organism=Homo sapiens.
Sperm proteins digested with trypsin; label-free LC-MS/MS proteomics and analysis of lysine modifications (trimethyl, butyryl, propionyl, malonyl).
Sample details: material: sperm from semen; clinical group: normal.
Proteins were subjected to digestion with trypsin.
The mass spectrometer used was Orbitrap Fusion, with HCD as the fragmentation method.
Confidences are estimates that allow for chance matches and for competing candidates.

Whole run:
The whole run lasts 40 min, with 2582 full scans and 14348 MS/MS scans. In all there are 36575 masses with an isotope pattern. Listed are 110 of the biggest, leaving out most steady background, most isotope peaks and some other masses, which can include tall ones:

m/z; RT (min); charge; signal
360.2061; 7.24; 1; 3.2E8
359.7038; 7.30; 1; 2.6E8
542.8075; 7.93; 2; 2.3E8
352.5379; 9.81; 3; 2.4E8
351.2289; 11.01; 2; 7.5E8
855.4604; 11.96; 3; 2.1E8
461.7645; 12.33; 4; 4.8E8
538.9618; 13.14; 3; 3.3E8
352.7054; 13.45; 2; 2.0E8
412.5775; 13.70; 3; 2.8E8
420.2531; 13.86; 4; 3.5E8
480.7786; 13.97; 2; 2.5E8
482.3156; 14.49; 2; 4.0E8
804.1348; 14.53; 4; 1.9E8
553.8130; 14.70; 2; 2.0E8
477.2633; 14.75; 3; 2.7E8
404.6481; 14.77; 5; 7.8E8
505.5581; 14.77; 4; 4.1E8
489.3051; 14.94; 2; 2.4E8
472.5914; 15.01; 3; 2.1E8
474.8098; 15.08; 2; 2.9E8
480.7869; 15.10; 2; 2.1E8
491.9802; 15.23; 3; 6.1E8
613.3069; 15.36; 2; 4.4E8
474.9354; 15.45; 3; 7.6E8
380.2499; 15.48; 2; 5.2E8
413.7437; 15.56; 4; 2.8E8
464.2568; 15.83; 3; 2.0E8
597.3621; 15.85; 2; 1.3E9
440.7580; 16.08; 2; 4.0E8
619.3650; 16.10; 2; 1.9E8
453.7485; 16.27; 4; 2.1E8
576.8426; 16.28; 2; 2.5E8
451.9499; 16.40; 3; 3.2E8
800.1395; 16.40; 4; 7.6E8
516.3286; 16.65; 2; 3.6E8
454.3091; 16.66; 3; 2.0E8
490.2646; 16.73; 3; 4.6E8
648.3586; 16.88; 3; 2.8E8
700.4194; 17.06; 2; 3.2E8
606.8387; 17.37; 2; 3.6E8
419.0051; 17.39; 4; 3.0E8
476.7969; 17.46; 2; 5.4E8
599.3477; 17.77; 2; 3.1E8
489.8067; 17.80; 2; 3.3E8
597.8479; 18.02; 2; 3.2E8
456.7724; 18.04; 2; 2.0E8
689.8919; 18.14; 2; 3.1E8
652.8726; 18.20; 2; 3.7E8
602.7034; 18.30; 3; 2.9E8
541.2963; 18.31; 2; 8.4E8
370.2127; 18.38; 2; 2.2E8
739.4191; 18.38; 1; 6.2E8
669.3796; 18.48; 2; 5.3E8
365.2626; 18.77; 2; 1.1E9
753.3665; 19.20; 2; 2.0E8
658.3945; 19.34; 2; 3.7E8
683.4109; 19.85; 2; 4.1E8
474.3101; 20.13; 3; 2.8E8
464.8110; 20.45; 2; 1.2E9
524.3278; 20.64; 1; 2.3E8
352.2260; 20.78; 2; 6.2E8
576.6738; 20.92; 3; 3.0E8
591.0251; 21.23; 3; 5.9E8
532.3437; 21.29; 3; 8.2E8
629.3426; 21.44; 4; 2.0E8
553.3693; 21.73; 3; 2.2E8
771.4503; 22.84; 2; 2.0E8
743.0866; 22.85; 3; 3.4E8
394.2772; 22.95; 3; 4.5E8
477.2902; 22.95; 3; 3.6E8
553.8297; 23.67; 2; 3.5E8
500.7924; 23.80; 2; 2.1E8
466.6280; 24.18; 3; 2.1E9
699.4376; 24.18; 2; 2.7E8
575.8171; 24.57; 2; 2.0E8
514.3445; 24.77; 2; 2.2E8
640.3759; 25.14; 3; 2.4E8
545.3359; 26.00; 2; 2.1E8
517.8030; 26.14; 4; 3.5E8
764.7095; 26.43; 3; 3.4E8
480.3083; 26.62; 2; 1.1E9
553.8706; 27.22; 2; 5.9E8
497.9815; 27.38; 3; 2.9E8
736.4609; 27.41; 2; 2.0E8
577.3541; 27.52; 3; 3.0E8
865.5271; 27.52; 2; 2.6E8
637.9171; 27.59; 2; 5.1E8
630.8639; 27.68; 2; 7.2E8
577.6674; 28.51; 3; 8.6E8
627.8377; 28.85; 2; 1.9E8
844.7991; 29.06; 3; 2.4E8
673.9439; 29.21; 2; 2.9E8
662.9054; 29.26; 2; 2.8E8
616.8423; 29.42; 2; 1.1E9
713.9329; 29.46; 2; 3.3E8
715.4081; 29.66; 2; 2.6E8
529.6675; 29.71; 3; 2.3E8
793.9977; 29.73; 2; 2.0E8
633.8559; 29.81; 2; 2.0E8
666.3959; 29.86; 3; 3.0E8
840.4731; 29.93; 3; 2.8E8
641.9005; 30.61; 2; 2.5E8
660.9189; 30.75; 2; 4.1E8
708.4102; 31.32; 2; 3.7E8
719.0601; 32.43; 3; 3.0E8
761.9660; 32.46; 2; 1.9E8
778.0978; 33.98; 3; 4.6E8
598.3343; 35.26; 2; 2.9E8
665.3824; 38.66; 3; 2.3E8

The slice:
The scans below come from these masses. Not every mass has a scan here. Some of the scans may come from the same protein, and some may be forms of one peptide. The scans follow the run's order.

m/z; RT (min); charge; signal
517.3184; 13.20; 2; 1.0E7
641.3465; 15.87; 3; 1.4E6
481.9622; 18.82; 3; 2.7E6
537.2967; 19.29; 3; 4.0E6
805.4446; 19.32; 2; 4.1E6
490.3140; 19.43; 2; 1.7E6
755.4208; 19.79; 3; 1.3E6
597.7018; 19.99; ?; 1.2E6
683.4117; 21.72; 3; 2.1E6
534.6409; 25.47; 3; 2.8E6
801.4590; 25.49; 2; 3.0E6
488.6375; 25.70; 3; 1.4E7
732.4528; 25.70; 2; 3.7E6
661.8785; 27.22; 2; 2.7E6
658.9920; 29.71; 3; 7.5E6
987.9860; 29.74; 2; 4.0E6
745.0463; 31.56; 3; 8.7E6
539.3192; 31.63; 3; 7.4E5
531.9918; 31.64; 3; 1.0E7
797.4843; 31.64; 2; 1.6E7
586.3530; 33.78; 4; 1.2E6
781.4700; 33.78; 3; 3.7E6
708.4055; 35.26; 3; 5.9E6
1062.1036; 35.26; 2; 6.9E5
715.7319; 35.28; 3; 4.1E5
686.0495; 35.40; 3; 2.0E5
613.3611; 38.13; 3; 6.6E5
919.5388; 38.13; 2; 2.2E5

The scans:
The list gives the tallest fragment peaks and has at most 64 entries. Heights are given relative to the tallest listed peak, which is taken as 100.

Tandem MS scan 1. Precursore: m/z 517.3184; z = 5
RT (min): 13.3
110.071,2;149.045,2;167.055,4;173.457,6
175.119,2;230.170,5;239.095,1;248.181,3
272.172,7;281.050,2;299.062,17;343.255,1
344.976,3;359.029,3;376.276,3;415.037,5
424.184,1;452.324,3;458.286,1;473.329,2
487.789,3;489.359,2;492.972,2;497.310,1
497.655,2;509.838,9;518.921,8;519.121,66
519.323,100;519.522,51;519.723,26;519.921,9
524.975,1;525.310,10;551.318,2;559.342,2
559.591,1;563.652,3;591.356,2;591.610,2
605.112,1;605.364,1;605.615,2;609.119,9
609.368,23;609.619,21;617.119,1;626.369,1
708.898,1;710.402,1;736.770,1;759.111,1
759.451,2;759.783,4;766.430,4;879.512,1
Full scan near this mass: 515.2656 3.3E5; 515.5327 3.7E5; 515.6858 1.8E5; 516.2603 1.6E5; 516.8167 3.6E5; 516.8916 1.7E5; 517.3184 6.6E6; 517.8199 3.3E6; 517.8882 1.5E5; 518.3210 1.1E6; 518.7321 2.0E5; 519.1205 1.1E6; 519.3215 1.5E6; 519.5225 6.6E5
Putative IDs: unknown

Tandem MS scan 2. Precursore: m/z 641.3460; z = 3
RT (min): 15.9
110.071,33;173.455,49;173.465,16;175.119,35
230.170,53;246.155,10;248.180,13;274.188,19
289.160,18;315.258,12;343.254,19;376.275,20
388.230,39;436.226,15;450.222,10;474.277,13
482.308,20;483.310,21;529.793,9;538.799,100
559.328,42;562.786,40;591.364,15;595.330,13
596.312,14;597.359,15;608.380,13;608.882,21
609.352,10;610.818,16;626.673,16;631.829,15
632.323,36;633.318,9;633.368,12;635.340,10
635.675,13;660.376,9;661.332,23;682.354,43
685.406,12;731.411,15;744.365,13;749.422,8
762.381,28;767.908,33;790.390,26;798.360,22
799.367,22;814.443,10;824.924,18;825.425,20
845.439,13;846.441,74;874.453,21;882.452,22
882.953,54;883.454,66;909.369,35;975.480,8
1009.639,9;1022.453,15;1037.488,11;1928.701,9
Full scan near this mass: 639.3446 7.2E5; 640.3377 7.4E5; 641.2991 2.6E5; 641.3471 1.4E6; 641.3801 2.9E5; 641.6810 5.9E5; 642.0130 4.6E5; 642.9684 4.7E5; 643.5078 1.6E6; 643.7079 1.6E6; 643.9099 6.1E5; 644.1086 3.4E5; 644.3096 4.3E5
Putative IDs:
  (+229.16)-ITDTAN(+0.98)ESK(+229.16)DNVR 0.99
From: Dynein axonemal heavy chain 8 (DNAH8, Q96JB1)
Assignments: [(538.80, "y7²⁺"), (846.44, "b6"), (230.17, "cleaved tag"), (682.35, "y10²⁺"), (559.33, "b3"), (388.23, "y3"), (175.12, "y1"), (767.91, "b10²⁺"), (790.39, "y12²⁺"), (874.45, "b12²⁺"), (825.43, "b11²⁺ isotope"), (343.25, "b1"), (274.19, "y2"), (824.92, "b11²⁺"), (631.83, "y9²⁺"), (731.41, "b5"), (596.31, "y8²⁺"), (474.28, "y6²⁺"), (635.68, "precursor-NH3³⁺"), (315.26, "a1"), (635.34, "precursor-H2O³⁺"), (529.79, "y7-H2O²⁺"), (660.38, "b4"), (975.48, "b7")]

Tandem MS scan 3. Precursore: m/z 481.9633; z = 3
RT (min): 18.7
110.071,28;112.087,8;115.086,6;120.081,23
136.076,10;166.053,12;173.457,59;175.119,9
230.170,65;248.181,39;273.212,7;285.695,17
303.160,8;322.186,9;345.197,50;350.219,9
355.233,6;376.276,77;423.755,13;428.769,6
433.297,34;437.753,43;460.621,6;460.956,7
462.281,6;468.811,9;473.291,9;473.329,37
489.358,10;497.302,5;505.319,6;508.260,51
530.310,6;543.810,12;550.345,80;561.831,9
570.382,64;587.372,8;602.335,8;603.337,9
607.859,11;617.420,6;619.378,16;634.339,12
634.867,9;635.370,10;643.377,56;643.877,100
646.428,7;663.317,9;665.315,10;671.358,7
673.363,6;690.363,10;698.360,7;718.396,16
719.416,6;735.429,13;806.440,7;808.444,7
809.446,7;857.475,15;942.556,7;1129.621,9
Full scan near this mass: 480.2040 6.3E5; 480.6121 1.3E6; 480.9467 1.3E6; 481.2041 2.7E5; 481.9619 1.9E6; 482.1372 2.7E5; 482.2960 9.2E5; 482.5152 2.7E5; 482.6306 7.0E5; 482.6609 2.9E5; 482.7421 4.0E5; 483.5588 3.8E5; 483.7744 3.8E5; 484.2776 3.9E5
Putative IDs:
  (+229.16)-DYPLRPPK(+229.16) 0.99
From: Ubiquitin-conjugating enzyme E2 G1 (UBE2G1, P62253)
Assignments: [(550.35, "y7²⁺"), (376.28, "y1"), (230.17, "cleaved tag"), (570.38, "y3"), (508.26, "b2"), (345.20, "b1"), (437.75, "b5²⁺"), (473.33, "y2"), (285.70, "y3²⁺"), (718.40, "b4"), (857.48, "b5-NH3"), (136.08, "Y immonium"), (468.81, "y6²⁺"), (112.09, "R-NH3 immonium"), (355.23, "y4-NH3²⁺"), (530.31, "int(YPLR)")]

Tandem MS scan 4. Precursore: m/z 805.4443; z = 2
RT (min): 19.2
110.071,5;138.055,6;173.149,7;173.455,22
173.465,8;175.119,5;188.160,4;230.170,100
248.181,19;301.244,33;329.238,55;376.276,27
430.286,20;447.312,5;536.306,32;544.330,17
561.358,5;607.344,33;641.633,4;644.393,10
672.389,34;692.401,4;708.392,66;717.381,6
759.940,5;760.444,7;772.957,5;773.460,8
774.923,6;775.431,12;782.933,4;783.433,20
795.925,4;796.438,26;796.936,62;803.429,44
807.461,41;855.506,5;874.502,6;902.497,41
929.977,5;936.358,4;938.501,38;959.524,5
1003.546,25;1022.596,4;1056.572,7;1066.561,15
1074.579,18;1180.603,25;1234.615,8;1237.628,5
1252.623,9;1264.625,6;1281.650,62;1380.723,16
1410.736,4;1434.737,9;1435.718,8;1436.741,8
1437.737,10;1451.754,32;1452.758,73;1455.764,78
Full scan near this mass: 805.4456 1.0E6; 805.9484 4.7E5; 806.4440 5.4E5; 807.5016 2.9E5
Putative IDs:
  (+229.16)-VTNQMVTAC(+57.02)K(+229.16) 0.99
From: Dynein axonemal heavy chain 8 (DNAH8, Q96JB1)
Assignments: [(230.17, "cleaved tag"), (708.39, "y4"), (796.94, "precursor-NH3²⁺"), (1281.65, "y9"), (329.24, "b1"), (803.43, "b5"), (902.50, "b6"), (807.46, "y5"), (938.50, "y6"), (672.39, "b4"), (301.24, "a1"), (607.34, "y3"), (536.31, "y2"), (376.28, "y1"), (796.44, "precursor-H2O²⁺"), (1180.60, "y8"), (1003.55, "b7"), (430.29, "b2"), (1074.58, "b8"), (544.33, "b3"), (1066.56, "y7"), (775.43, "a5"), (644.39, "a4"), (1234.62, "b9"), (1056.57, "b8-H2O"), (874.50, "a6"), (1264.63, "y9-NH3")]

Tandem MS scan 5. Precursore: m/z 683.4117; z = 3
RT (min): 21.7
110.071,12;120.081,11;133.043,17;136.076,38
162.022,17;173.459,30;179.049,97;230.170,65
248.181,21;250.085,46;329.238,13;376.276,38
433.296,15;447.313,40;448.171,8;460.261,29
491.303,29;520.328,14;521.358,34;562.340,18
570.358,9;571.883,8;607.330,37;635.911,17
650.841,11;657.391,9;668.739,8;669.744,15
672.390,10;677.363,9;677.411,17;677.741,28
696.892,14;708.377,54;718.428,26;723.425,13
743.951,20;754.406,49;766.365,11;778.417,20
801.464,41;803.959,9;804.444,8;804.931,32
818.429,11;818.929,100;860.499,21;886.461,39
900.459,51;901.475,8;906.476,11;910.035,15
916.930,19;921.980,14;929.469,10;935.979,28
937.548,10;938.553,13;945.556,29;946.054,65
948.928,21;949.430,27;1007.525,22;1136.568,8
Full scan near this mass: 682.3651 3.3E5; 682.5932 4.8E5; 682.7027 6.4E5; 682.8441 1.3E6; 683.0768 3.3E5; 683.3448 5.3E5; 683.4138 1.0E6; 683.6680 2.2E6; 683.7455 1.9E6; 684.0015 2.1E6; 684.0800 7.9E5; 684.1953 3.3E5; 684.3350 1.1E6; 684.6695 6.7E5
Putative IDs:
  (+229.16)-VLK(+229.16)LETQTDDAK(+229.16) 0.99
From: WD repeat-containing protein 35 (WDR35, Q9P2L0)
Assignments: [(230.17, "cleaved tag"), (801.46, "b10²⁺"), (447.31, "y2"), (376.28, "y1"), (521.36, "b5²⁺"), (677.74, "precursor-NH3³⁺"), (1007.53, "y7"), (860.50, "y11²⁺"), (743.95, "b9²⁺"), (778.42, "y5"), (562.34, "y3"), (635.91, "b7²⁺"), (677.41, "precursor-H2O³⁺"), (329.24, "b1"), (906.48, "y6"), (803.96, "y10²⁺"), (677.36, "y4"), (571.88, "b6²⁺"), (1136.57, "y8")]

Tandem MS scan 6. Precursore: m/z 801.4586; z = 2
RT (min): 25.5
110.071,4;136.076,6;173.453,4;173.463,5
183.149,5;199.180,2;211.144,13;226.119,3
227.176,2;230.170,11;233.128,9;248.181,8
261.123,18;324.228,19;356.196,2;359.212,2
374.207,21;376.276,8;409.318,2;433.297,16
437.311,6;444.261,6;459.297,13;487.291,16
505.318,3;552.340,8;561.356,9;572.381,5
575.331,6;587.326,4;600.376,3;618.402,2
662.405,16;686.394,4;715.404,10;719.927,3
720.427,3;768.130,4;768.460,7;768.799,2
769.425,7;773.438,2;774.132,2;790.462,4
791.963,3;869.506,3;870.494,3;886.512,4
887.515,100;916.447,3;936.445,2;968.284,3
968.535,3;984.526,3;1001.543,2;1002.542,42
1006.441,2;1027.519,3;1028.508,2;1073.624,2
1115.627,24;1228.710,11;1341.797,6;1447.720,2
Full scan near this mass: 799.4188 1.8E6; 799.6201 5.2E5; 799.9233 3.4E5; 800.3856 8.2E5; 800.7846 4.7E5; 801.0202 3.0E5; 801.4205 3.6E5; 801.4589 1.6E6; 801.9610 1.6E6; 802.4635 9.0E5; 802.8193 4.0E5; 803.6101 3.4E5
Putative IDs:
  YPLLIDPQTQGK(+229.16) 0.99
From: Dynein axonemal heavy chain 8 (DNAH8, Q96JB1) (or a close relative)
Assignments: [(887.52, "y6"), (1002.54, "y7"), (1115.63, "y8"), (374.21, "b3"), (324.23, "int(PLL)"), (261.12, "b2"), (487.29, "b4"), (662.41, "y4"), (433.30, "y2"), (211.14, "int(PL)"), (459.30, "a4"), (230.17, "cleaved tag"), (1228.71, "y9"), (715.40, "b6"), (561.36, "y3"), (233.13, "a2"), (376.28, "y1"), (552.34, "int(PLLID)"), (1341.80, "y10"), (444.26, "y6²⁺"), (437.31, "int(PLLI)"), (136.08, "Y immonium"), (183.15, "int(PL-CO)"), (572.38, "a5"), (790.46, "y5"), (870.49, "y6-NH3"), (600.38, "b5"), (720.43, "y11²⁺ isotope"), (869.51, "y6-H2O"), (226.12, "int(PQ)"), (984.53, "y7-H2O"), (719.93, "y11²⁺"), (227.18, "int(LL)"), (199.18, "int(LL-CO)"), (356.20, "b3-H2O"), (773.44, "y5-NH3")]

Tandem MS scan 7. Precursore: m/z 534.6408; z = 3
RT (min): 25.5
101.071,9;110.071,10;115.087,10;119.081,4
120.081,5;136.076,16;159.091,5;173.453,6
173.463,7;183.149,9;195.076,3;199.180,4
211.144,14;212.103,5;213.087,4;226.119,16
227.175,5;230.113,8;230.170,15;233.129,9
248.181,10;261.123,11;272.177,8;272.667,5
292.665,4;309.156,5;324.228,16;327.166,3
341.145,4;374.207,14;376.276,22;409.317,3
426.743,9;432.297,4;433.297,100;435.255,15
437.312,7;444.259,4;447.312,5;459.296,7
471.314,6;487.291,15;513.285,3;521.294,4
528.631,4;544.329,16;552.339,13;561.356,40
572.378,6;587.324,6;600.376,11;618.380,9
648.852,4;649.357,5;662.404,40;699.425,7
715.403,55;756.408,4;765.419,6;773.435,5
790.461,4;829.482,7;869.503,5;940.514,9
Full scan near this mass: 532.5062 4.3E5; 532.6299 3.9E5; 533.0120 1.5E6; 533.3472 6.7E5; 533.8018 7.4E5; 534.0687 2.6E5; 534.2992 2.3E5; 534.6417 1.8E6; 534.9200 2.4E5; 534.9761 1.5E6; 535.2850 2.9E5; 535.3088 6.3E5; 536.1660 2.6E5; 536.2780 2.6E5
The same neutral mass as scan 6, at another charge and at about the same time. Recurring here: that scan's b5, b6, y1, y2, y3, y4, y5 and y6²⁺.
Putative IDs:
  YPLLIDPQTQGK(+229.16) 0.99
From: Dynein axonemal heavy chain 8 (DNAH8, Q96JB1) (or a close relative)
Assignments: [(433.30, "y2"), (715.40, "b6"), (662.40, "y4"), (561.36, "y3"), (376.28, "y1"), (544.33, "y3-NH3"), (136.08, "Y immonium"), (324.23, "int(PLL)"), (226.12, "int(PQ)"), (487.29, "b4"), (230.17, "cleaved tag"), (435.26, "y6-H2O²⁺"), (374.21, "b3"), (211.14, "int(PL)"), (552.34, "int(PLLID)"), (261.12, "b2"), (600.38, "b5"), (233.13, "a2"), (940.51, "b8"), (183.15, "int(PL-CO)"), (101.07, "Q immonium"), (230.11, "int(QT)"), (459.30, "a4"), (437.31, "int(PLLI)"), (572.38, "a5"), (869.50, "y6-H2O"), (272.67, "y3-NH3²⁺"), (773.44, "y5-NH3"), (227.18, "int(LL)"), (212.10, "int(QT-H2O)"), (309.16, "int(PQT-H2O)"), (444.26, "y6²⁺"), (341.15, "int(DPQ)"), (213.09, "int(DP)"), (199.18, "int(LL-CO)"), (790.46, "y5"), (327.17, "int(PQT)")]

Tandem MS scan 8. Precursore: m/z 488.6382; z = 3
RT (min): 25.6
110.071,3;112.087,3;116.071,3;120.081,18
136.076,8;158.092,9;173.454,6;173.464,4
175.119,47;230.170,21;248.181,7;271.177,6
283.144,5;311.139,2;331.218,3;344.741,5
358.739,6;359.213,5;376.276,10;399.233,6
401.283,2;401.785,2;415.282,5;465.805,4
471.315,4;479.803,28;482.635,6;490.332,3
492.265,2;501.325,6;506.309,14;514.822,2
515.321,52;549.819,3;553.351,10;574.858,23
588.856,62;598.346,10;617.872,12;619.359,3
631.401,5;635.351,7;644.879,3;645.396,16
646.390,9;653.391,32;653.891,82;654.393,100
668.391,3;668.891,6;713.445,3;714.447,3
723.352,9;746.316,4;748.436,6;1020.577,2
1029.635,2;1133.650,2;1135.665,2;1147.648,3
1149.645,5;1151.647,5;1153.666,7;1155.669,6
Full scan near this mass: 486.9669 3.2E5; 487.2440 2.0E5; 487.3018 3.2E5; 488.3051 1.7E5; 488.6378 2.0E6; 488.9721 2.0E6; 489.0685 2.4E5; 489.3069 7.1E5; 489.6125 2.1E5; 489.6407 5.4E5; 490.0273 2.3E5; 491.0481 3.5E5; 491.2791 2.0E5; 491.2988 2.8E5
Putative IDs:
  (+229.16)-EK(+229.16)LEAFLR 0.99
From: Dynein axonemal heavy chain 8 (DNAH8, Q96JB1)
Assignments: [(588.86, "b6²⁺"), (515.32, "b5²⁺"), (175.12, "y1"), (479.80, "b4²⁺"), (230.17, "cleaved tag"), (120.08, "F immonium"), (645.40, "b7²⁺"), (506.31, "y4"), (553.35, "y7²⁺"), (158.09, "y1-NH3"), (635.35, "y5"), (271.18, "y2-NH3"), (748.44, "y6"), (482.64, "precursor-H2O³⁺"), (358.74, "b2²⁺"), (359.21, "b1"), (415.28, "b3²⁺"), (112.09, "R-NH3 immonium"), (331.22, "a1"), (1029.64, "b5")]

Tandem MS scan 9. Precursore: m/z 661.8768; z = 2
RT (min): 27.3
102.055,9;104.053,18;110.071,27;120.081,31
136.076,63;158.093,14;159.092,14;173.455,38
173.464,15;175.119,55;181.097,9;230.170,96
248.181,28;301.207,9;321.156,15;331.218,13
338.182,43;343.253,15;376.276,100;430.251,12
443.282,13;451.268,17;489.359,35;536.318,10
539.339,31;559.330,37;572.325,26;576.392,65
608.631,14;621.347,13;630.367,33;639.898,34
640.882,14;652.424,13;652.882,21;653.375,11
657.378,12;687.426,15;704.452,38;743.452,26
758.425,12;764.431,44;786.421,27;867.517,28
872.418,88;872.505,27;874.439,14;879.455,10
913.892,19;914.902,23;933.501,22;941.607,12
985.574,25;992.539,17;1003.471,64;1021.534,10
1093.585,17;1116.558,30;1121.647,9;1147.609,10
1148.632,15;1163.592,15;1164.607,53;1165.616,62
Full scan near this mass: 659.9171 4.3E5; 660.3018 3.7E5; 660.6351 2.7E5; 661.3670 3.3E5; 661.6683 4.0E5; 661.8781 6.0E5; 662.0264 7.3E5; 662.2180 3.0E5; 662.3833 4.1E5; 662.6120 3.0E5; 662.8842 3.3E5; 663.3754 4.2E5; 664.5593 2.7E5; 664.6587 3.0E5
Putative IDs:
  (+229.16)-TLDAIELYR 0.99
From: WD repeat-containing protein 35 (WDR35, Q9P2L0)
Assignments: [(230.17, "cleaved tag"), (136.08, "Y immonium"), (175.12, "y1"), (764.43, "y6"), (338.18, "y2"), (559.33, "b3"), (630.37, "b4"), (872.51, "b6"), (743.45, "b5"), (985.57, "b7"), (652.88, "precursor-H2O²⁺"), (992.54, "y8"), (451.27, "y3"), (1148.63, "b8"), (321.16, "y2-NH3"), (158.09, "y1-NH3"), (331.22, "b1"), (653.38, "precursor-NH3²⁺"), (879.46, "y7"), (102.06, "E immonium")]
Likely also present: (+229.16)-NVEGQDMLYQSLK(+229.16) (3+), giving y1 376.28, b2 443.28, y2 489.36, b3 572.33, y3 576.39, y4 704.45, y5 867.52, b7 1003.47, b8 1116.56

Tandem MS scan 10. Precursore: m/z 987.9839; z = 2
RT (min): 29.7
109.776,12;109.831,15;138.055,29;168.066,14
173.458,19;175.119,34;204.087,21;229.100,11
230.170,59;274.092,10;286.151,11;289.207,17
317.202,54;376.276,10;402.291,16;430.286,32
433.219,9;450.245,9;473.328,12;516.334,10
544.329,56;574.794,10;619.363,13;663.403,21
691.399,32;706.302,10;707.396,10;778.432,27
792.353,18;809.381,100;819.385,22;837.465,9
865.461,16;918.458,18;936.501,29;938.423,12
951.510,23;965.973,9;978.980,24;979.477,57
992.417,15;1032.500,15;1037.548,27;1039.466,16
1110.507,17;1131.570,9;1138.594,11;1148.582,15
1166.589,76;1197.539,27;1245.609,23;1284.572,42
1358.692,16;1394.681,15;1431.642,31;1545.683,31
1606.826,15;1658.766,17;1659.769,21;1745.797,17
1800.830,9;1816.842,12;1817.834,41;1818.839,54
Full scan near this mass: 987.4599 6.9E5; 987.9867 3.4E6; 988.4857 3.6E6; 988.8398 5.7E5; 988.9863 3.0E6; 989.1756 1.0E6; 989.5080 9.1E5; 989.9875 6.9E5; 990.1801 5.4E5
Putative IDs:
  (+229.16)-SLNFSSATEPMMFQR 0.99
From: Dynein axonemal heavy chain 8 (DNAH8, Q96JB1)
Assignments: [(809.38, "y6"), (1166.59, "b9"), (230.17, "cleaved tag"), (979.48, "precursor-NH3²⁺"), (544.33, "b3"), (317.20, "b1"), (1284.57, "y11"), (175.12, "y1"), (691.40, "b4"), (430.29, "b2"), (1545.68, "y13"), (1431.64, "y12"), (936.50, "b7"), (1197.54, "y10"), (1037.55, "b8"), (778.43, "b5"), (978.98, "precursor-H2O²⁺"), (663.40, "a4"), (1659.77, "y14 isotope"), (792.35, "y6-NH3"), (289.21, "a1"), (1110.51, "y9"), (1658.77, "y14"), (865.46, "b6"), (1039.47, "y8"), (402.29, "a2"), (1148.58, "b9-H2O"), (1394.68, "b11"), (938.42, "y7"), (286.15, "y2-NH3"), (1138.59, "a9"), (229.10, "int(PM)"), (516.33, "a3"), (450.25, "y3"), (837.47, "a6"), (433.22, "y3-NH3")]

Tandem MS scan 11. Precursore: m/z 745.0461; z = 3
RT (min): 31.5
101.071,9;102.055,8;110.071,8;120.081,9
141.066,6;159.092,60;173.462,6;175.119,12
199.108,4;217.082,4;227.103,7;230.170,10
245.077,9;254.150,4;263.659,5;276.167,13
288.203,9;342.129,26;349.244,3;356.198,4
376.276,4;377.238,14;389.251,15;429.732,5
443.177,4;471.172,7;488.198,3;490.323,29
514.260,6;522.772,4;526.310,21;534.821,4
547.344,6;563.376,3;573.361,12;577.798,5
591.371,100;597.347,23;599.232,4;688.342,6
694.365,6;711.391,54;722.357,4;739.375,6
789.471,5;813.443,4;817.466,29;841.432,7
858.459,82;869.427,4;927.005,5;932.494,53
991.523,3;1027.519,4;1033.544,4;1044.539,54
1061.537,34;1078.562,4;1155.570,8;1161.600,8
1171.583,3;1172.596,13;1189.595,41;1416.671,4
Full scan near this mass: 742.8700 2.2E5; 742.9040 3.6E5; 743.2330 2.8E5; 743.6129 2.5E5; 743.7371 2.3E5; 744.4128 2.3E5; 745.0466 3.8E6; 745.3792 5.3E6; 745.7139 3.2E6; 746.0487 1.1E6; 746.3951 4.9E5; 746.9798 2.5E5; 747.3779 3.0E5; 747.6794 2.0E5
Putative IDs:
  (+229.16)-FITPEDEQWFNAHLTR 0.99
From: Dynein axonemal heavy chain 8 (DNAH8, Q96JB1)
Assignments: [(591.37, "b3"), (858.46, "y7"), (159.09, "W immonium"), (711.39, "y6"), (1044.54, "y8"), (932.49, "b6"), (1189.60, "b8"), (1061.54, "b7"), (490.32, "b2"), (817.47, "b5"), (342.13, "int(PED)"), (597.35, "y5"), (526.31, "y4"), (389.25, "y3"), (377.24, "b1"), (276.17, "y2"), (1172.60, "y9"), (573.36, "b3-H2O"), (175.12, "y1"), (230.17, "cleaved tag"), (245.08, "int(ED)"), (120.08, "F immonium"), (101.07, "Q immonium"), (1155.57, "y9-NH3"), (102.06, "E immonium"), (110.07, "H immonium"), (1161.60, "a8"), (227.10, "int(PE)"), (841.43, "y7-NH3"), (471.17, "int(PEDE)"), (514.26, "y8-NH3²⁺"), (694.37, "y6-NH3"), (739.38, "precursor-NH3³⁺"), (789.47, "a5"), (429.73, "y7²⁺"), (263.66, "y4²⁺"), (577.80, "y9-H2O²⁺"), (1033.54, "a7"), (522.77, "y8²⁺"), (443.18, "int(TPED)"), (1027.52, "y8-NH3"), (599.23, "int(PEDEQ)"), (217.08, "int(ED-CO)"), (356.20, "y6²⁺"), (1416.67, "y11"), (199.11, "int(TP)"), (349.24, "a1"), (1171.58, "b8-H2O"), (563.38, "a3")]

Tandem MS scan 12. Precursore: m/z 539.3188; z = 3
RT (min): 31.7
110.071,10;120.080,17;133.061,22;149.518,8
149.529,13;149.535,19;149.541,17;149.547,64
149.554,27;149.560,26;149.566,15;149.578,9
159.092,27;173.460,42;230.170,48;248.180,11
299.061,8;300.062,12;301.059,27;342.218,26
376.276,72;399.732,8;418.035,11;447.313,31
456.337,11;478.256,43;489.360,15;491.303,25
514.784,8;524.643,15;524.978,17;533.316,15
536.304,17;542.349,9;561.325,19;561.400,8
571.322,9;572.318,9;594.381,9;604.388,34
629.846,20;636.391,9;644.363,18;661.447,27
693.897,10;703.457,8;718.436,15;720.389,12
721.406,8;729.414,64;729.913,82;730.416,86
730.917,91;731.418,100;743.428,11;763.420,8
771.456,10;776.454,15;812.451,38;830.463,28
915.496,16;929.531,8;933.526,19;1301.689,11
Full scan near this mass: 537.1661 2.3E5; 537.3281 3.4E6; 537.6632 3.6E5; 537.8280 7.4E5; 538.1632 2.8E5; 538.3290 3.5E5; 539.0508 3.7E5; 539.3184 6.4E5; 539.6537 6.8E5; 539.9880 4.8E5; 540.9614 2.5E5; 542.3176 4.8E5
Putative IDs:
  (+229.16)-TNFLIDTIAK(+229.16) plus a sodium ion in place of a proton (+21.982 Da), site not determined 0.30
From: Dynein axonemal heavy chain 8 (DNAH8, Q96JB1), if the peptide is right
Assignments: [(376.28, "y1"), (230.17, "cleaved tag"), (447.31, "y2"), (661.45, "y4"), (120.08, "F immonium"), (533.32, "precursor-H2O³⁺"), (399.73, "y5²⁺")]

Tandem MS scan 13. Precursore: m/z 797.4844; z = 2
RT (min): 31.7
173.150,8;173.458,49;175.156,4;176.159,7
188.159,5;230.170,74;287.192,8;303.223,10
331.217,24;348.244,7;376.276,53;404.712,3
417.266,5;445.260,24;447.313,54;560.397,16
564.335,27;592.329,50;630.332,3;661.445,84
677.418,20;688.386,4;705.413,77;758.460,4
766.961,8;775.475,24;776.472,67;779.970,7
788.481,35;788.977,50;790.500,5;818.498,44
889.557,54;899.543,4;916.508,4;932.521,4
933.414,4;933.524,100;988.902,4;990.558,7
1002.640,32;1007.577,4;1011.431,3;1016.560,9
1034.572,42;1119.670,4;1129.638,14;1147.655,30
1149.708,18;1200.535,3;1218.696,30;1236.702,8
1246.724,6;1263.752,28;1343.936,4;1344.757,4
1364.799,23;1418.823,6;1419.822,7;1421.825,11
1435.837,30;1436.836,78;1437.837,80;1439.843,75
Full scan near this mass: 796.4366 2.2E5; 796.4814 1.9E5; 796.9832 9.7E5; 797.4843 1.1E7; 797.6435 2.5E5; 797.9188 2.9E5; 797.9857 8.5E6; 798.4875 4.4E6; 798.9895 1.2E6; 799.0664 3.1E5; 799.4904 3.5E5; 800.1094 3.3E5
Putative IDs:
  (+229.16)-TNFLIDTIAK(+229.16) 0.99
From: Dynein axonemal heavy chain 8 (DNAH8, Q96JB1)
Assignments: [(933.52, "b6"), (661.45, "y4"), (705.41, "b4"), (230.17, "cleaved tag"), (776.47, "y5"), (889.56, "y6"), (447.31, "y2"), (376.28, "y1"), (592.33, "b3"), (788.98, "precursor-NH3²⁺"), (818.50, "b5"), (1034.57, "b7"), (788.48, "precursor-H2O²⁺"), (1002.64, "y7"), (1147.66, "b8"), (1218.70, "b9"), (1263.75, "y9"), (564.34, "a3"), (445.26, "b2"), (331.22, "b1"), (677.42, "a4"), (1149.71, "y8"), (560.40, "y3"), (1129.64, "b8-H2O"), (303.22, "a1"), (1016.56, "b7-H2O"), (1246.72, "y9-NH3"), (417.27, "a2"), (790.50, "a5"), (758.46, "y5-H2O"), (688.39, "b4-NH3")]

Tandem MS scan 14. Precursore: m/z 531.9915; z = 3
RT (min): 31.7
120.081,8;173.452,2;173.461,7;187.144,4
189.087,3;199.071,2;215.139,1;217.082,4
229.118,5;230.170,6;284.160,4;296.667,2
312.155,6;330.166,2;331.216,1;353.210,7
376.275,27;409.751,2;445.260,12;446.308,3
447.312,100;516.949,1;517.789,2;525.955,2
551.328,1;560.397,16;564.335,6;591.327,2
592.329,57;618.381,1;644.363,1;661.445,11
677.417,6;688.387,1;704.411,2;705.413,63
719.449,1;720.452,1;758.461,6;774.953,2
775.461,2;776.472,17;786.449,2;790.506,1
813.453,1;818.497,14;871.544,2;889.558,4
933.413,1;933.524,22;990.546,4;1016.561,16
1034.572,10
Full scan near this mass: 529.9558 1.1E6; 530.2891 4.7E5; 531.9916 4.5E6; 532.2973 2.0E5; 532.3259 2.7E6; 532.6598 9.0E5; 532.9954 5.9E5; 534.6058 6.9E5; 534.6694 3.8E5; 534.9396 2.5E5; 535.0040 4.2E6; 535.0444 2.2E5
Same neutral mass as scan 13, in a different charge state and at about the same time. Shared peaks include that scan's b6, b7, y1, y2, y3, y4, y5 and y6.
Putative IDs:
  (+229.16)-TNFLIDTIAK(+229.16) 0.99
From: Dynein axonemal heavy chain 8 (DNAH8, Q96JB1)
Assignments: [(447.31, "y2"), (705.41, "b4"), (592.33, "b3"), (376.28, "y1"), (933.52, "b6"), (776.47, "y5"), (560.40, "y3"), (1016.56, "b7-H2O"), (818.50, "b5"), (445.26, "b2"), (661.45, "y4"), (1034.57, "b7"), (120.08, "F immonium"), (230.17, "cleaved tag"), (677.42, "a4"), (564.34, "a3"), (758.46, "y5-H2O"), (312.16, "int(IDT-H2O)"), (229.12, "int(ID)"), (217.08, "int(DT)"), (889.56, "y6"), (187.14, "int(TI-CO)"), (189.09, "int(DT-CO)"), (199.07, "int(DT-H2O)"), (871.54, "y6-H2O"), (330.17, "int(IDT)"), (688.39, "b4-NH3"), (331.22, "b1"), (215.14, "int(TI)"), (790.51, "a5")]

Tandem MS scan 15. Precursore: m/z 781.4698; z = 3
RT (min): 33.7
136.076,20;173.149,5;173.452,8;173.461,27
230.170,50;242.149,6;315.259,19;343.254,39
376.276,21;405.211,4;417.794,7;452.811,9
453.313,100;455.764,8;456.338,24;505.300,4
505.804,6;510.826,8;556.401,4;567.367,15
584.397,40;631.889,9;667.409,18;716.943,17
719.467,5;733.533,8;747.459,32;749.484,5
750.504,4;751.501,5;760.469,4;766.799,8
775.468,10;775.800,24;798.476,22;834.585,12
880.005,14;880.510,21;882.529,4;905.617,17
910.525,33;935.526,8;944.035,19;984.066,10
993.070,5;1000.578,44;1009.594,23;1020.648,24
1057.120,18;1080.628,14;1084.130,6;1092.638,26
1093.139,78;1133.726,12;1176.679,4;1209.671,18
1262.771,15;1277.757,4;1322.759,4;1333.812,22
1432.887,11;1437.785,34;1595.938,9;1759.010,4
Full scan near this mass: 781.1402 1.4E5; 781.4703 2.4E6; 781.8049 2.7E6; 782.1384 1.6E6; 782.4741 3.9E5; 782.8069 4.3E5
Putative IDs:
  (+229.16)-ILQYYVAELDATK(+229.16)K(+229.16) 0.99
From: Dynein axonemal heavy chain 8 (DNAH8, Q96JB1)
Assignments: [(453.31, "y4²⁺"), (230.17, "cleaved tag"), (1000.58, "y13²⁺"), (584.40, "b3"), (343.25, "b1"), (1437.79, "b10"), (910.53, "b5"), (747.46, "b4"), (775.80, "precursor-NH3³⁺"), (1020.65, "y5"), (456.34, "b2"), (1009.59, "b6"), (798.48, "y10²⁺"), (1333.81, "y8"), (880.51, "y11²⁺ isotope"), (376.28, "y1"), (136.08, "Y immonium"), (315.26, "a1"), (944.04, "y12²⁺"), (1209.67, "b8"), (667.41, "y8²⁺"), (716.94, "y9²⁺"), (905.62, "y4"), (567.37, "y6²⁺"), (1262.77, "y7"), (880.01, "y11²⁺"), (1080.63, "b7"), (1133.73, "y6"), (834.59, "y3"), (1432.89, "y9"), (984.07, "b13²⁺"), (775.47, "precursor-H2O³⁺"), (631.89, "y7²⁺"), (1595.94, "y10"), (935.53, "y12-NH3²⁺"), (510.83, "y5²⁺"), (733.53, "y2"), (417.79, "y3²⁺"), (242.15, "int(LQ)"), (719.47, "a4"), (556.40, "a3"), (405.21, "int(LQY)"), (1759.01, "y11"), (882.53, "a5"), (1322.76, "b9")]

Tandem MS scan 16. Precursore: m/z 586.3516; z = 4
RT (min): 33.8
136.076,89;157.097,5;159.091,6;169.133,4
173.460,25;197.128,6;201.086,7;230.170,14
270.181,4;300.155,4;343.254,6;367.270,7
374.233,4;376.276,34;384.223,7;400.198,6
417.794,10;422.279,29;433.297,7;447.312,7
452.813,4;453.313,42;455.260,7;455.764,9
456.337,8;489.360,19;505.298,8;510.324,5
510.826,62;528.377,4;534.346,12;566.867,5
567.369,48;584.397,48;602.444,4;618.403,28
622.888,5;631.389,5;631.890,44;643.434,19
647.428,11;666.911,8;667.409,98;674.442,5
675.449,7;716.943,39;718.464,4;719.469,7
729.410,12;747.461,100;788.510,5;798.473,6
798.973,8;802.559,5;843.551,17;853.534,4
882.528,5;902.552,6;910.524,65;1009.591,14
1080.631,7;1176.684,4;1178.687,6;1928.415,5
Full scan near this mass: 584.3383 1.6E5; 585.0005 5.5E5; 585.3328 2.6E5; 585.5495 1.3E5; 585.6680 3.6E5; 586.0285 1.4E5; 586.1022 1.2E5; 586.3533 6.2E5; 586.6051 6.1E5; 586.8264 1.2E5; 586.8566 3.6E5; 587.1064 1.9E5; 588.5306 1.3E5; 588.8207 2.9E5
Same neutral mass as scan 15, at another charge and at about the same time. Shared peaks include that scan's y3²⁺, y4²⁺, y5²⁺, y6²⁺, y7²⁺, y8²⁺, y9²⁺ and y10²⁺.
Putative IDs:
  (+229.16)-ILQYYVAELDATK(+229.16)K(+229.16) 0.99
From: Dynein axonemal heavy chain 8 (DNAH8, Q96JB1)
Assignments: [(747.46, "b4"), (667.41, "y8²⁺"), (136.08, "Y immonium"), (910.52, "b5"), (510.83, "y5²⁺"), (584.40, "b3"), (567.37, "y6²⁺"), (631.89, "y7²⁺"), (453.31, "y4²⁺"), (716.94, "y9²⁺"), (376.28, "y1"), (1009.59, "b6"), (230.17, "cleaved tag"), (417.79, "y3²⁺"), (456.34, "b2"), (798.97, "y10²⁺ isotope"), (201.09, "int(AE)"), (367.27, "y2²⁺"), (1080.63, "b7"), (719.47, "a4"), (343.25, "b1"), (798.47, "y10²⁺"), (622.89, "y7-H2O²⁺"), (882.53, "a5"), (300.16, "int(VAE)")]

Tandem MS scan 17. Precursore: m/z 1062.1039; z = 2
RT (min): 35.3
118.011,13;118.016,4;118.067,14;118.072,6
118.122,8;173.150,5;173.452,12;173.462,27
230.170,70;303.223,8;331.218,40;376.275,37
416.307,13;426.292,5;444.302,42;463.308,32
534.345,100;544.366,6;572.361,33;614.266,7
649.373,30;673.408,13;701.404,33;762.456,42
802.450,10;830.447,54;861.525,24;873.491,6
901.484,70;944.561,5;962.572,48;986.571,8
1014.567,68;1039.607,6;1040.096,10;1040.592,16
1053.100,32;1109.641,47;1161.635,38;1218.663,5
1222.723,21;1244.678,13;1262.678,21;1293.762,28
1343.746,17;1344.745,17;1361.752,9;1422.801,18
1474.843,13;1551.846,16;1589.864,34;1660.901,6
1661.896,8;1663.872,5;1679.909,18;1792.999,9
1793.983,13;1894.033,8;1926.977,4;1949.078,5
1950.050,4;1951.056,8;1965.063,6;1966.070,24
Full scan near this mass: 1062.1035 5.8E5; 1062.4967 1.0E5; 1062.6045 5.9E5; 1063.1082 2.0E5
Putative IDs:
  (+229.16)-TIQEEALFTVLDASK(+229.16) 0.99
From: Dynein axonemal heavy chain 8 (DNAH8, Q96JB1)
Assignments: [(534.35, "y3"), (230.17, "cleaved tag"), (901.48, "b6"), (1014.57, "b7"), (830.45, "b5"), (962.57, "y7"), (1109.64, "y8"), (762.46, "y5"), (444.30, "b2"), (331.22, "b1"), (1161.64, "b8"), (376.28, "y1"), (1589.86, "b12"), (701.40, "b4"), (572.36, "b3"), (463.31, "y2"), (1053.10, "precursor-H2O²⁺"), (649.37, "y4"), (1293.76, "y10"), (861.53, "y6"), (1222.72, "y9"), (1262.68, "b9"), (1422.80, "y11"), (1679.91, "y13"), (1344.75, "b10-H2O isotope"), (1343.75, "b10-H2O"), (1551.85, "y12"), (1474.84, "b11"), (416.31, "a2"), (673.41, "a4"), (1244.68, "b9-H2O"), (802.45, "a5"), (1793.00, "y14"), (1361.75, "b10"), (303.22, "a1"), (1661.90, "y13-H2O"), (986.57, "a7"), (1660.90, "b13"), (873.49, "a6"), (544.37, "a3"), (426.29, "b2-H2O"), (944.56, "y7-H2O")]

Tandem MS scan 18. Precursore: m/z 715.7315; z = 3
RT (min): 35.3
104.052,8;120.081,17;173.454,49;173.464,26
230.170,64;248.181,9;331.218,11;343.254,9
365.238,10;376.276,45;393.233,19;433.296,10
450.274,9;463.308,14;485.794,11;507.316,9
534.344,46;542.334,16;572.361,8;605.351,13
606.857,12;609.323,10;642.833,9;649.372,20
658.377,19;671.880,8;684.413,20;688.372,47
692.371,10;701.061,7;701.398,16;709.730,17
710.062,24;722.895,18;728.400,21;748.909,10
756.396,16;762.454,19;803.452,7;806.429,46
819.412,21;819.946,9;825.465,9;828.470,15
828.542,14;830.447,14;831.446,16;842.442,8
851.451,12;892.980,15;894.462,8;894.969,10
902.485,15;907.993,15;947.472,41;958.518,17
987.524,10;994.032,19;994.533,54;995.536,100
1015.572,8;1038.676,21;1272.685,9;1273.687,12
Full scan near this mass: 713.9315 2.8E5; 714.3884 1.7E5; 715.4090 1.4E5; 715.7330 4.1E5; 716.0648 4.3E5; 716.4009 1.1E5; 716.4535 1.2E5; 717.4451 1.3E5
Putative IDs: not identified

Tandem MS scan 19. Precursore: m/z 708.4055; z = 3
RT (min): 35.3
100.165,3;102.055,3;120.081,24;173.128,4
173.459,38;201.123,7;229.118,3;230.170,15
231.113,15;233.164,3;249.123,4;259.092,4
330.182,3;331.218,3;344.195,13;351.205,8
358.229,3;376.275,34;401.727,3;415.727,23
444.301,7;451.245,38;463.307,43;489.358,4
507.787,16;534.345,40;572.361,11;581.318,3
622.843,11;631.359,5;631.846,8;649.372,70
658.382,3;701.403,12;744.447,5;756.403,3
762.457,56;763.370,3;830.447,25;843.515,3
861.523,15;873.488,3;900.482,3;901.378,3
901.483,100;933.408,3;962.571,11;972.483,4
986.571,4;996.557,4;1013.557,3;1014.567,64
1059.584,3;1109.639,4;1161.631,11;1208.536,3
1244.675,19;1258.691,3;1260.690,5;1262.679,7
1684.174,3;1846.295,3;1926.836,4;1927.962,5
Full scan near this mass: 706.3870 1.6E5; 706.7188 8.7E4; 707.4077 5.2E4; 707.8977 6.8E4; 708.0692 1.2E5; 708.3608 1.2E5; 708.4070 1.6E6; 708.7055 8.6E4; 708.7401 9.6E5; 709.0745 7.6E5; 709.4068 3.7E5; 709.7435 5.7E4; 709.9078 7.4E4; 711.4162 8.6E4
The same neutral mass as scan 17, at another charge and at about the same time. Recurring here: scan 17's y1, y2, y3, y4, y5, y6, y7 and y8.
Putative IDs:
  (+229.16)-TIQEEALFTVLDASK(+229.16) 0.99
From: Dynein axonemal heavy chain 8 (DNAH8, Q96JB1)
Assignments: [(901.48, "b6"), (649.37, "y4"), (1014.57, "b7"), (762.46, "y5"), (463.31, "y2"), (534.35, "y3"), (376.28, "y1"), (830.45, "b5"), (120.08, "F immonium"), (1244.68, "b9-H2O"), (230.17, "cleaved tag"), (231.11, "int(FT-H2O)"), (861.52, "y6"), (701.40, "b4"), (1161.63, "b8"), (572.36, "b3"), (962.57, "y7"), (201.12, "int(TV)"), (444.30, "b2"), (1262.68, "b9"), (631.36, "y4-H2O"), (744.45, "y5-H2O"), (173.13, "int(TV-CO)"), (249.12, "int(FT)"), (986.57, "a7"), (996.56, "b7-H2O"), (259.09, "int(EE)"), (1109.64, "y8"), (843.52, "y6-H2O"), (102.06, "E immonium"), (229.12, "int(LD)"), (331.22, "b1"), (873.49, "a6")]

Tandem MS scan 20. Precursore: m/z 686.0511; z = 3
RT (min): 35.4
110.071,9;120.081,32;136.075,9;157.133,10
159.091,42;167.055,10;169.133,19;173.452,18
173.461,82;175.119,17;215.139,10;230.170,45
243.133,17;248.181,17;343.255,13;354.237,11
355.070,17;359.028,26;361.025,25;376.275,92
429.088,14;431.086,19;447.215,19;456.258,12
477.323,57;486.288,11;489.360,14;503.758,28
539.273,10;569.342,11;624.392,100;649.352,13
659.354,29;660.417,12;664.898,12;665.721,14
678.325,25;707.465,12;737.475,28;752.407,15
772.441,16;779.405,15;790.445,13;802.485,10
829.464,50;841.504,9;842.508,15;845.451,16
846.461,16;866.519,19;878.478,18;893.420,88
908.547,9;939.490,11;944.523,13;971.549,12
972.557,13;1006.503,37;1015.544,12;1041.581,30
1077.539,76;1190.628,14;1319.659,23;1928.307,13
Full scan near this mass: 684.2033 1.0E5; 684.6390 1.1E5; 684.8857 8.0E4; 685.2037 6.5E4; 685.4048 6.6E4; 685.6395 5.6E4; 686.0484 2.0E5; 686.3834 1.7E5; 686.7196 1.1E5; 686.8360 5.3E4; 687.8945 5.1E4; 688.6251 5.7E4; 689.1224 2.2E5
Putative IDs:
  (+229.16)-QQYEDLALEIFTK(+229.16) 0.99
From: WD repeat-containing protein 35 (WDR35, Q9P2L0)
Assignments: [(624.39, "y3"), (376.28, "y1"), (893.42, "b5"), (1077.54, "b7"), (477.32, "y2"), (230.17, "cleaved tag"), (1006.50, "b6"), (120.08, "F immonium"), (737.48, "y4"), (1319.66, "b9"), (866.52, "y5"), (1190.63, "b8"), (649.35, "b3"), (486.29, "b2"), (136.08, "Y immonium")]

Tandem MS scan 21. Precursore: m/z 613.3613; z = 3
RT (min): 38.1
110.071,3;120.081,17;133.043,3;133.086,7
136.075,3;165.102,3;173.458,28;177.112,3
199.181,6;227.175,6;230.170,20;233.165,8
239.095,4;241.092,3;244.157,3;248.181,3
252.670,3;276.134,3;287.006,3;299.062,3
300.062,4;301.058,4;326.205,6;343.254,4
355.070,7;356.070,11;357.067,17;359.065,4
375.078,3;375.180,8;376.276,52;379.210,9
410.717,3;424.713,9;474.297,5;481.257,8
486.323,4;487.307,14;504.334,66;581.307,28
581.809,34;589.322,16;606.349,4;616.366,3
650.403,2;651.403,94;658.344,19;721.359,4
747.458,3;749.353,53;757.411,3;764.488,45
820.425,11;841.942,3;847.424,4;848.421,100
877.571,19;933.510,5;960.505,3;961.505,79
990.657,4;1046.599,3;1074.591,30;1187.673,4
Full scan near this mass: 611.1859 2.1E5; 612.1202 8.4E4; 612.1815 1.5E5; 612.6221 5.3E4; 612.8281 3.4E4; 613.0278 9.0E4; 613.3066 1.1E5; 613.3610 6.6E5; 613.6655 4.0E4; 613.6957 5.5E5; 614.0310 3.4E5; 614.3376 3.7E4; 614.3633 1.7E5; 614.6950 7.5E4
Putative IDs:
  (+229.16)-IMDC(+57.02)VLLLFQK(+229.16) 0.99
From: Dynein axonemal heavy chain 8 (DNAH8, Q96JB1)
Assignments: [(848.42, "b5"), (651.40, "y3"), (961.51, "b6"), (504.33, "y2"), (749.35, "b4"), (376.28, "y1"), (764.49, "y4"), (1074.59, "b7"), (230.17, "cleaved tag"), (877.57, "y5"), (120.08, "F immonium"), (589.32, "b3"), (487.31, "y2-NH3"), (820.43, "a5"), (326.21, "y3²⁺"), (227.18, "int(LL)"), (199.18, "int(LL-CO)"), (474.30, "b2"), (933.51, "a6"), (1187.67, "b8"), (343.25, "b1"), (990.66, "y6"), (721.36, "a4"), (486.32, "y2-H2O"), (1046.60, "a7"), (244.16, "y2-NH3²⁺"), (747.46, "y4-NH3"), (276.13, "int(FQ)"), (133.04, "C(cam) immonium"), (252.67, "y2²⁺")]

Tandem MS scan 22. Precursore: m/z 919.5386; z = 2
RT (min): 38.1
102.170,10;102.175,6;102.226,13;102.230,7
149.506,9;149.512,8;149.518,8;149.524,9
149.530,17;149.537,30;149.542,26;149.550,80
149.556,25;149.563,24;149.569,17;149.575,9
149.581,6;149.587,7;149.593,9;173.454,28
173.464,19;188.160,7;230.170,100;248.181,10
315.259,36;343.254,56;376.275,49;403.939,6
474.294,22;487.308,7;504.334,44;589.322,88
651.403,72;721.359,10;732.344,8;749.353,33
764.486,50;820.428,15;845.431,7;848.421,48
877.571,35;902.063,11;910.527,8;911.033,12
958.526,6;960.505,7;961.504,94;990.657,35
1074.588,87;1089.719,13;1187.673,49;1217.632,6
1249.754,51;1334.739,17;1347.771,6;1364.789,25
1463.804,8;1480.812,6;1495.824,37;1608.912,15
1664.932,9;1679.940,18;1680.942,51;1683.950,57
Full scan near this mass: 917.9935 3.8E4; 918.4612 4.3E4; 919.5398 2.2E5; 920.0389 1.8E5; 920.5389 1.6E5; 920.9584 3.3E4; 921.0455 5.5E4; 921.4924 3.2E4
Same neutral mass as scan 21, in a different charge state and at about the same time. Shared peaks include scan 21's b7, b8, y1, y2, y3, y4, y5 and y6.
Putative IDs:
  (+229.16)-IMDC(+57.02)VLLLFQK(+229.16) 0.99
From: Dynein axonemal heavy chain 8 (DNAH8, Q96JB1)
Assignments: [(230.17, "cleaved tag"), (961.50, "b6"), (589.32, "b3"), (1074.59, "b7"), (651.40, "y3"), (343.25, "b1"), (1249.75, "y8"), (764.49, "y4"), (376.28, "y1"), (1187.67, "b8"), (848.42, "b5"), (504.33, "y2"), (1495.82, "y10"), (315.26, "a1"), (877.57, "y5"), (990.66, "y6"), (749.35, "b4"), (1364.79, "y9"), (474.29, "b2"), (1334.74, "b9"), (820.43, "a5"), (1089.72, "y7"), (911.03, "precursor-NH3²⁺"), (721.36, "a4"), (910.53, "precursor-H2O²⁺"), (487.31, "y2-NH3")]

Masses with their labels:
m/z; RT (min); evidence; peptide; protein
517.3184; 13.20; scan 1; unlabelled; -
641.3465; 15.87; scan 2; (+229.16)-ITDTAN(+0.98)ESK(+229.16)DNVR; DNAH8
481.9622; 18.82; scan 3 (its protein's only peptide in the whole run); (+229.16)-DYPLRPPK(+229.16); UBE2G1 (rests on one peptide)
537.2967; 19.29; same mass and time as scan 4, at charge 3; (+229.16)-VTNQMVTAC(+57.02)K(+229.16); DNAH8
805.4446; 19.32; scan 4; (+229.16)-VTNQMVTAC(+57.02)K(+229.16); DNAH8
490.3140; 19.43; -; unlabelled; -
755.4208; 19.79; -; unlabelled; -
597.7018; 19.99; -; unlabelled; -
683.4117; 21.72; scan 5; (+229.16)-VLK(+229.16)LETQTDDAK(+229.16); WDR35
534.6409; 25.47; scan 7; YPLLIDPQTQGK(+229.16); DNAH8 (or a close relative)
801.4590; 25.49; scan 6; YPLLIDPQTQGK(+229.16); DNAH8 (or a close relative)
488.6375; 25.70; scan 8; (+229.16)-EK(+229.16)LEAFLR; DNAH8
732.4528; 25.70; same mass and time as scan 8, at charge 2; (+229.16)-EK(+229.16)LEAFLR; DNAH8
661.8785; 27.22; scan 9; (+229.16)-TLDAIELYR; WDR35
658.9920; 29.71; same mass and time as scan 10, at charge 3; (+229.16)-SLNFSSATEPMMFQR; DNAH8
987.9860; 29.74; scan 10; (+229.16)-SLNFSSATEPMMFQR; DNAH8
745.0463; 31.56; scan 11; (+229.16)-FITPEDEQWFNAHLTR; DNAH8
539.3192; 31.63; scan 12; (+229.16)-TNFLIDTIAK(+229.16), carrying a sodium ion in place of a proton (+21.982 Da) at an undetermined site (only a guess); DNAH8, if the peptide is right
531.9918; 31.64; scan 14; (+229.16)-TNFLIDTIAK(+229.16); DNAH8
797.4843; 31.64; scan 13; (+229.16)-TNFLIDTIAK(+229.16); DNAH8
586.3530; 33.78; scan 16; (+229.16)-ILQYYVAELDATK(+229.16)K(+229.16); DNAH8
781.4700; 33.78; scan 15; (+229.16)-ILQYYVAELDATK(+229.16)K(+229.16); DNAH8
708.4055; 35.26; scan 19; (+229.16)-TIQEEALFTVLDASK(+229.16); DNAH8
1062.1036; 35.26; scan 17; (+229.16)-TIQEEALFTVLDASK(+229.16); DNAH8
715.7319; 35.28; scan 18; unlabelled; -
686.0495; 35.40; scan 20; (+229.16)-QQYEDLALEIFTK(+229.16); WDR35
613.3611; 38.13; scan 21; (+229.16)-IMDC(+57.02)VLLLFQK(+229.16); DNAH8
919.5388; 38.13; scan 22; (+229.16)-IMDC(+57.02)VLLLFQK(+229.16); DNAH8

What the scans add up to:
- Scans 2, 4, 6, 7, 8, 10, 11, 13, 14, 15, 16, 17, 19, 21 and 22: 10 peptides of Dynein axonemal heavy chain 8 (DNAH8, Q96JB1). These scans cover residues 34-48, 223-235, 289-298, 483-496, 2368-2375, 2438-2447, 2482-2496, 2700-2715, 3186-3196 and 3465-3476 of its 4490 residues. 1 of the peptides could also come from a close relative. Scan 12 may belong here too.
- Scans 5, 9 and 20: 3 peptides of WD repeat-containing protein 35 (WDR35, Q9P2L0). These scans cover residues 40-51, 930-938 and 1103-1115 of its 1181 residues.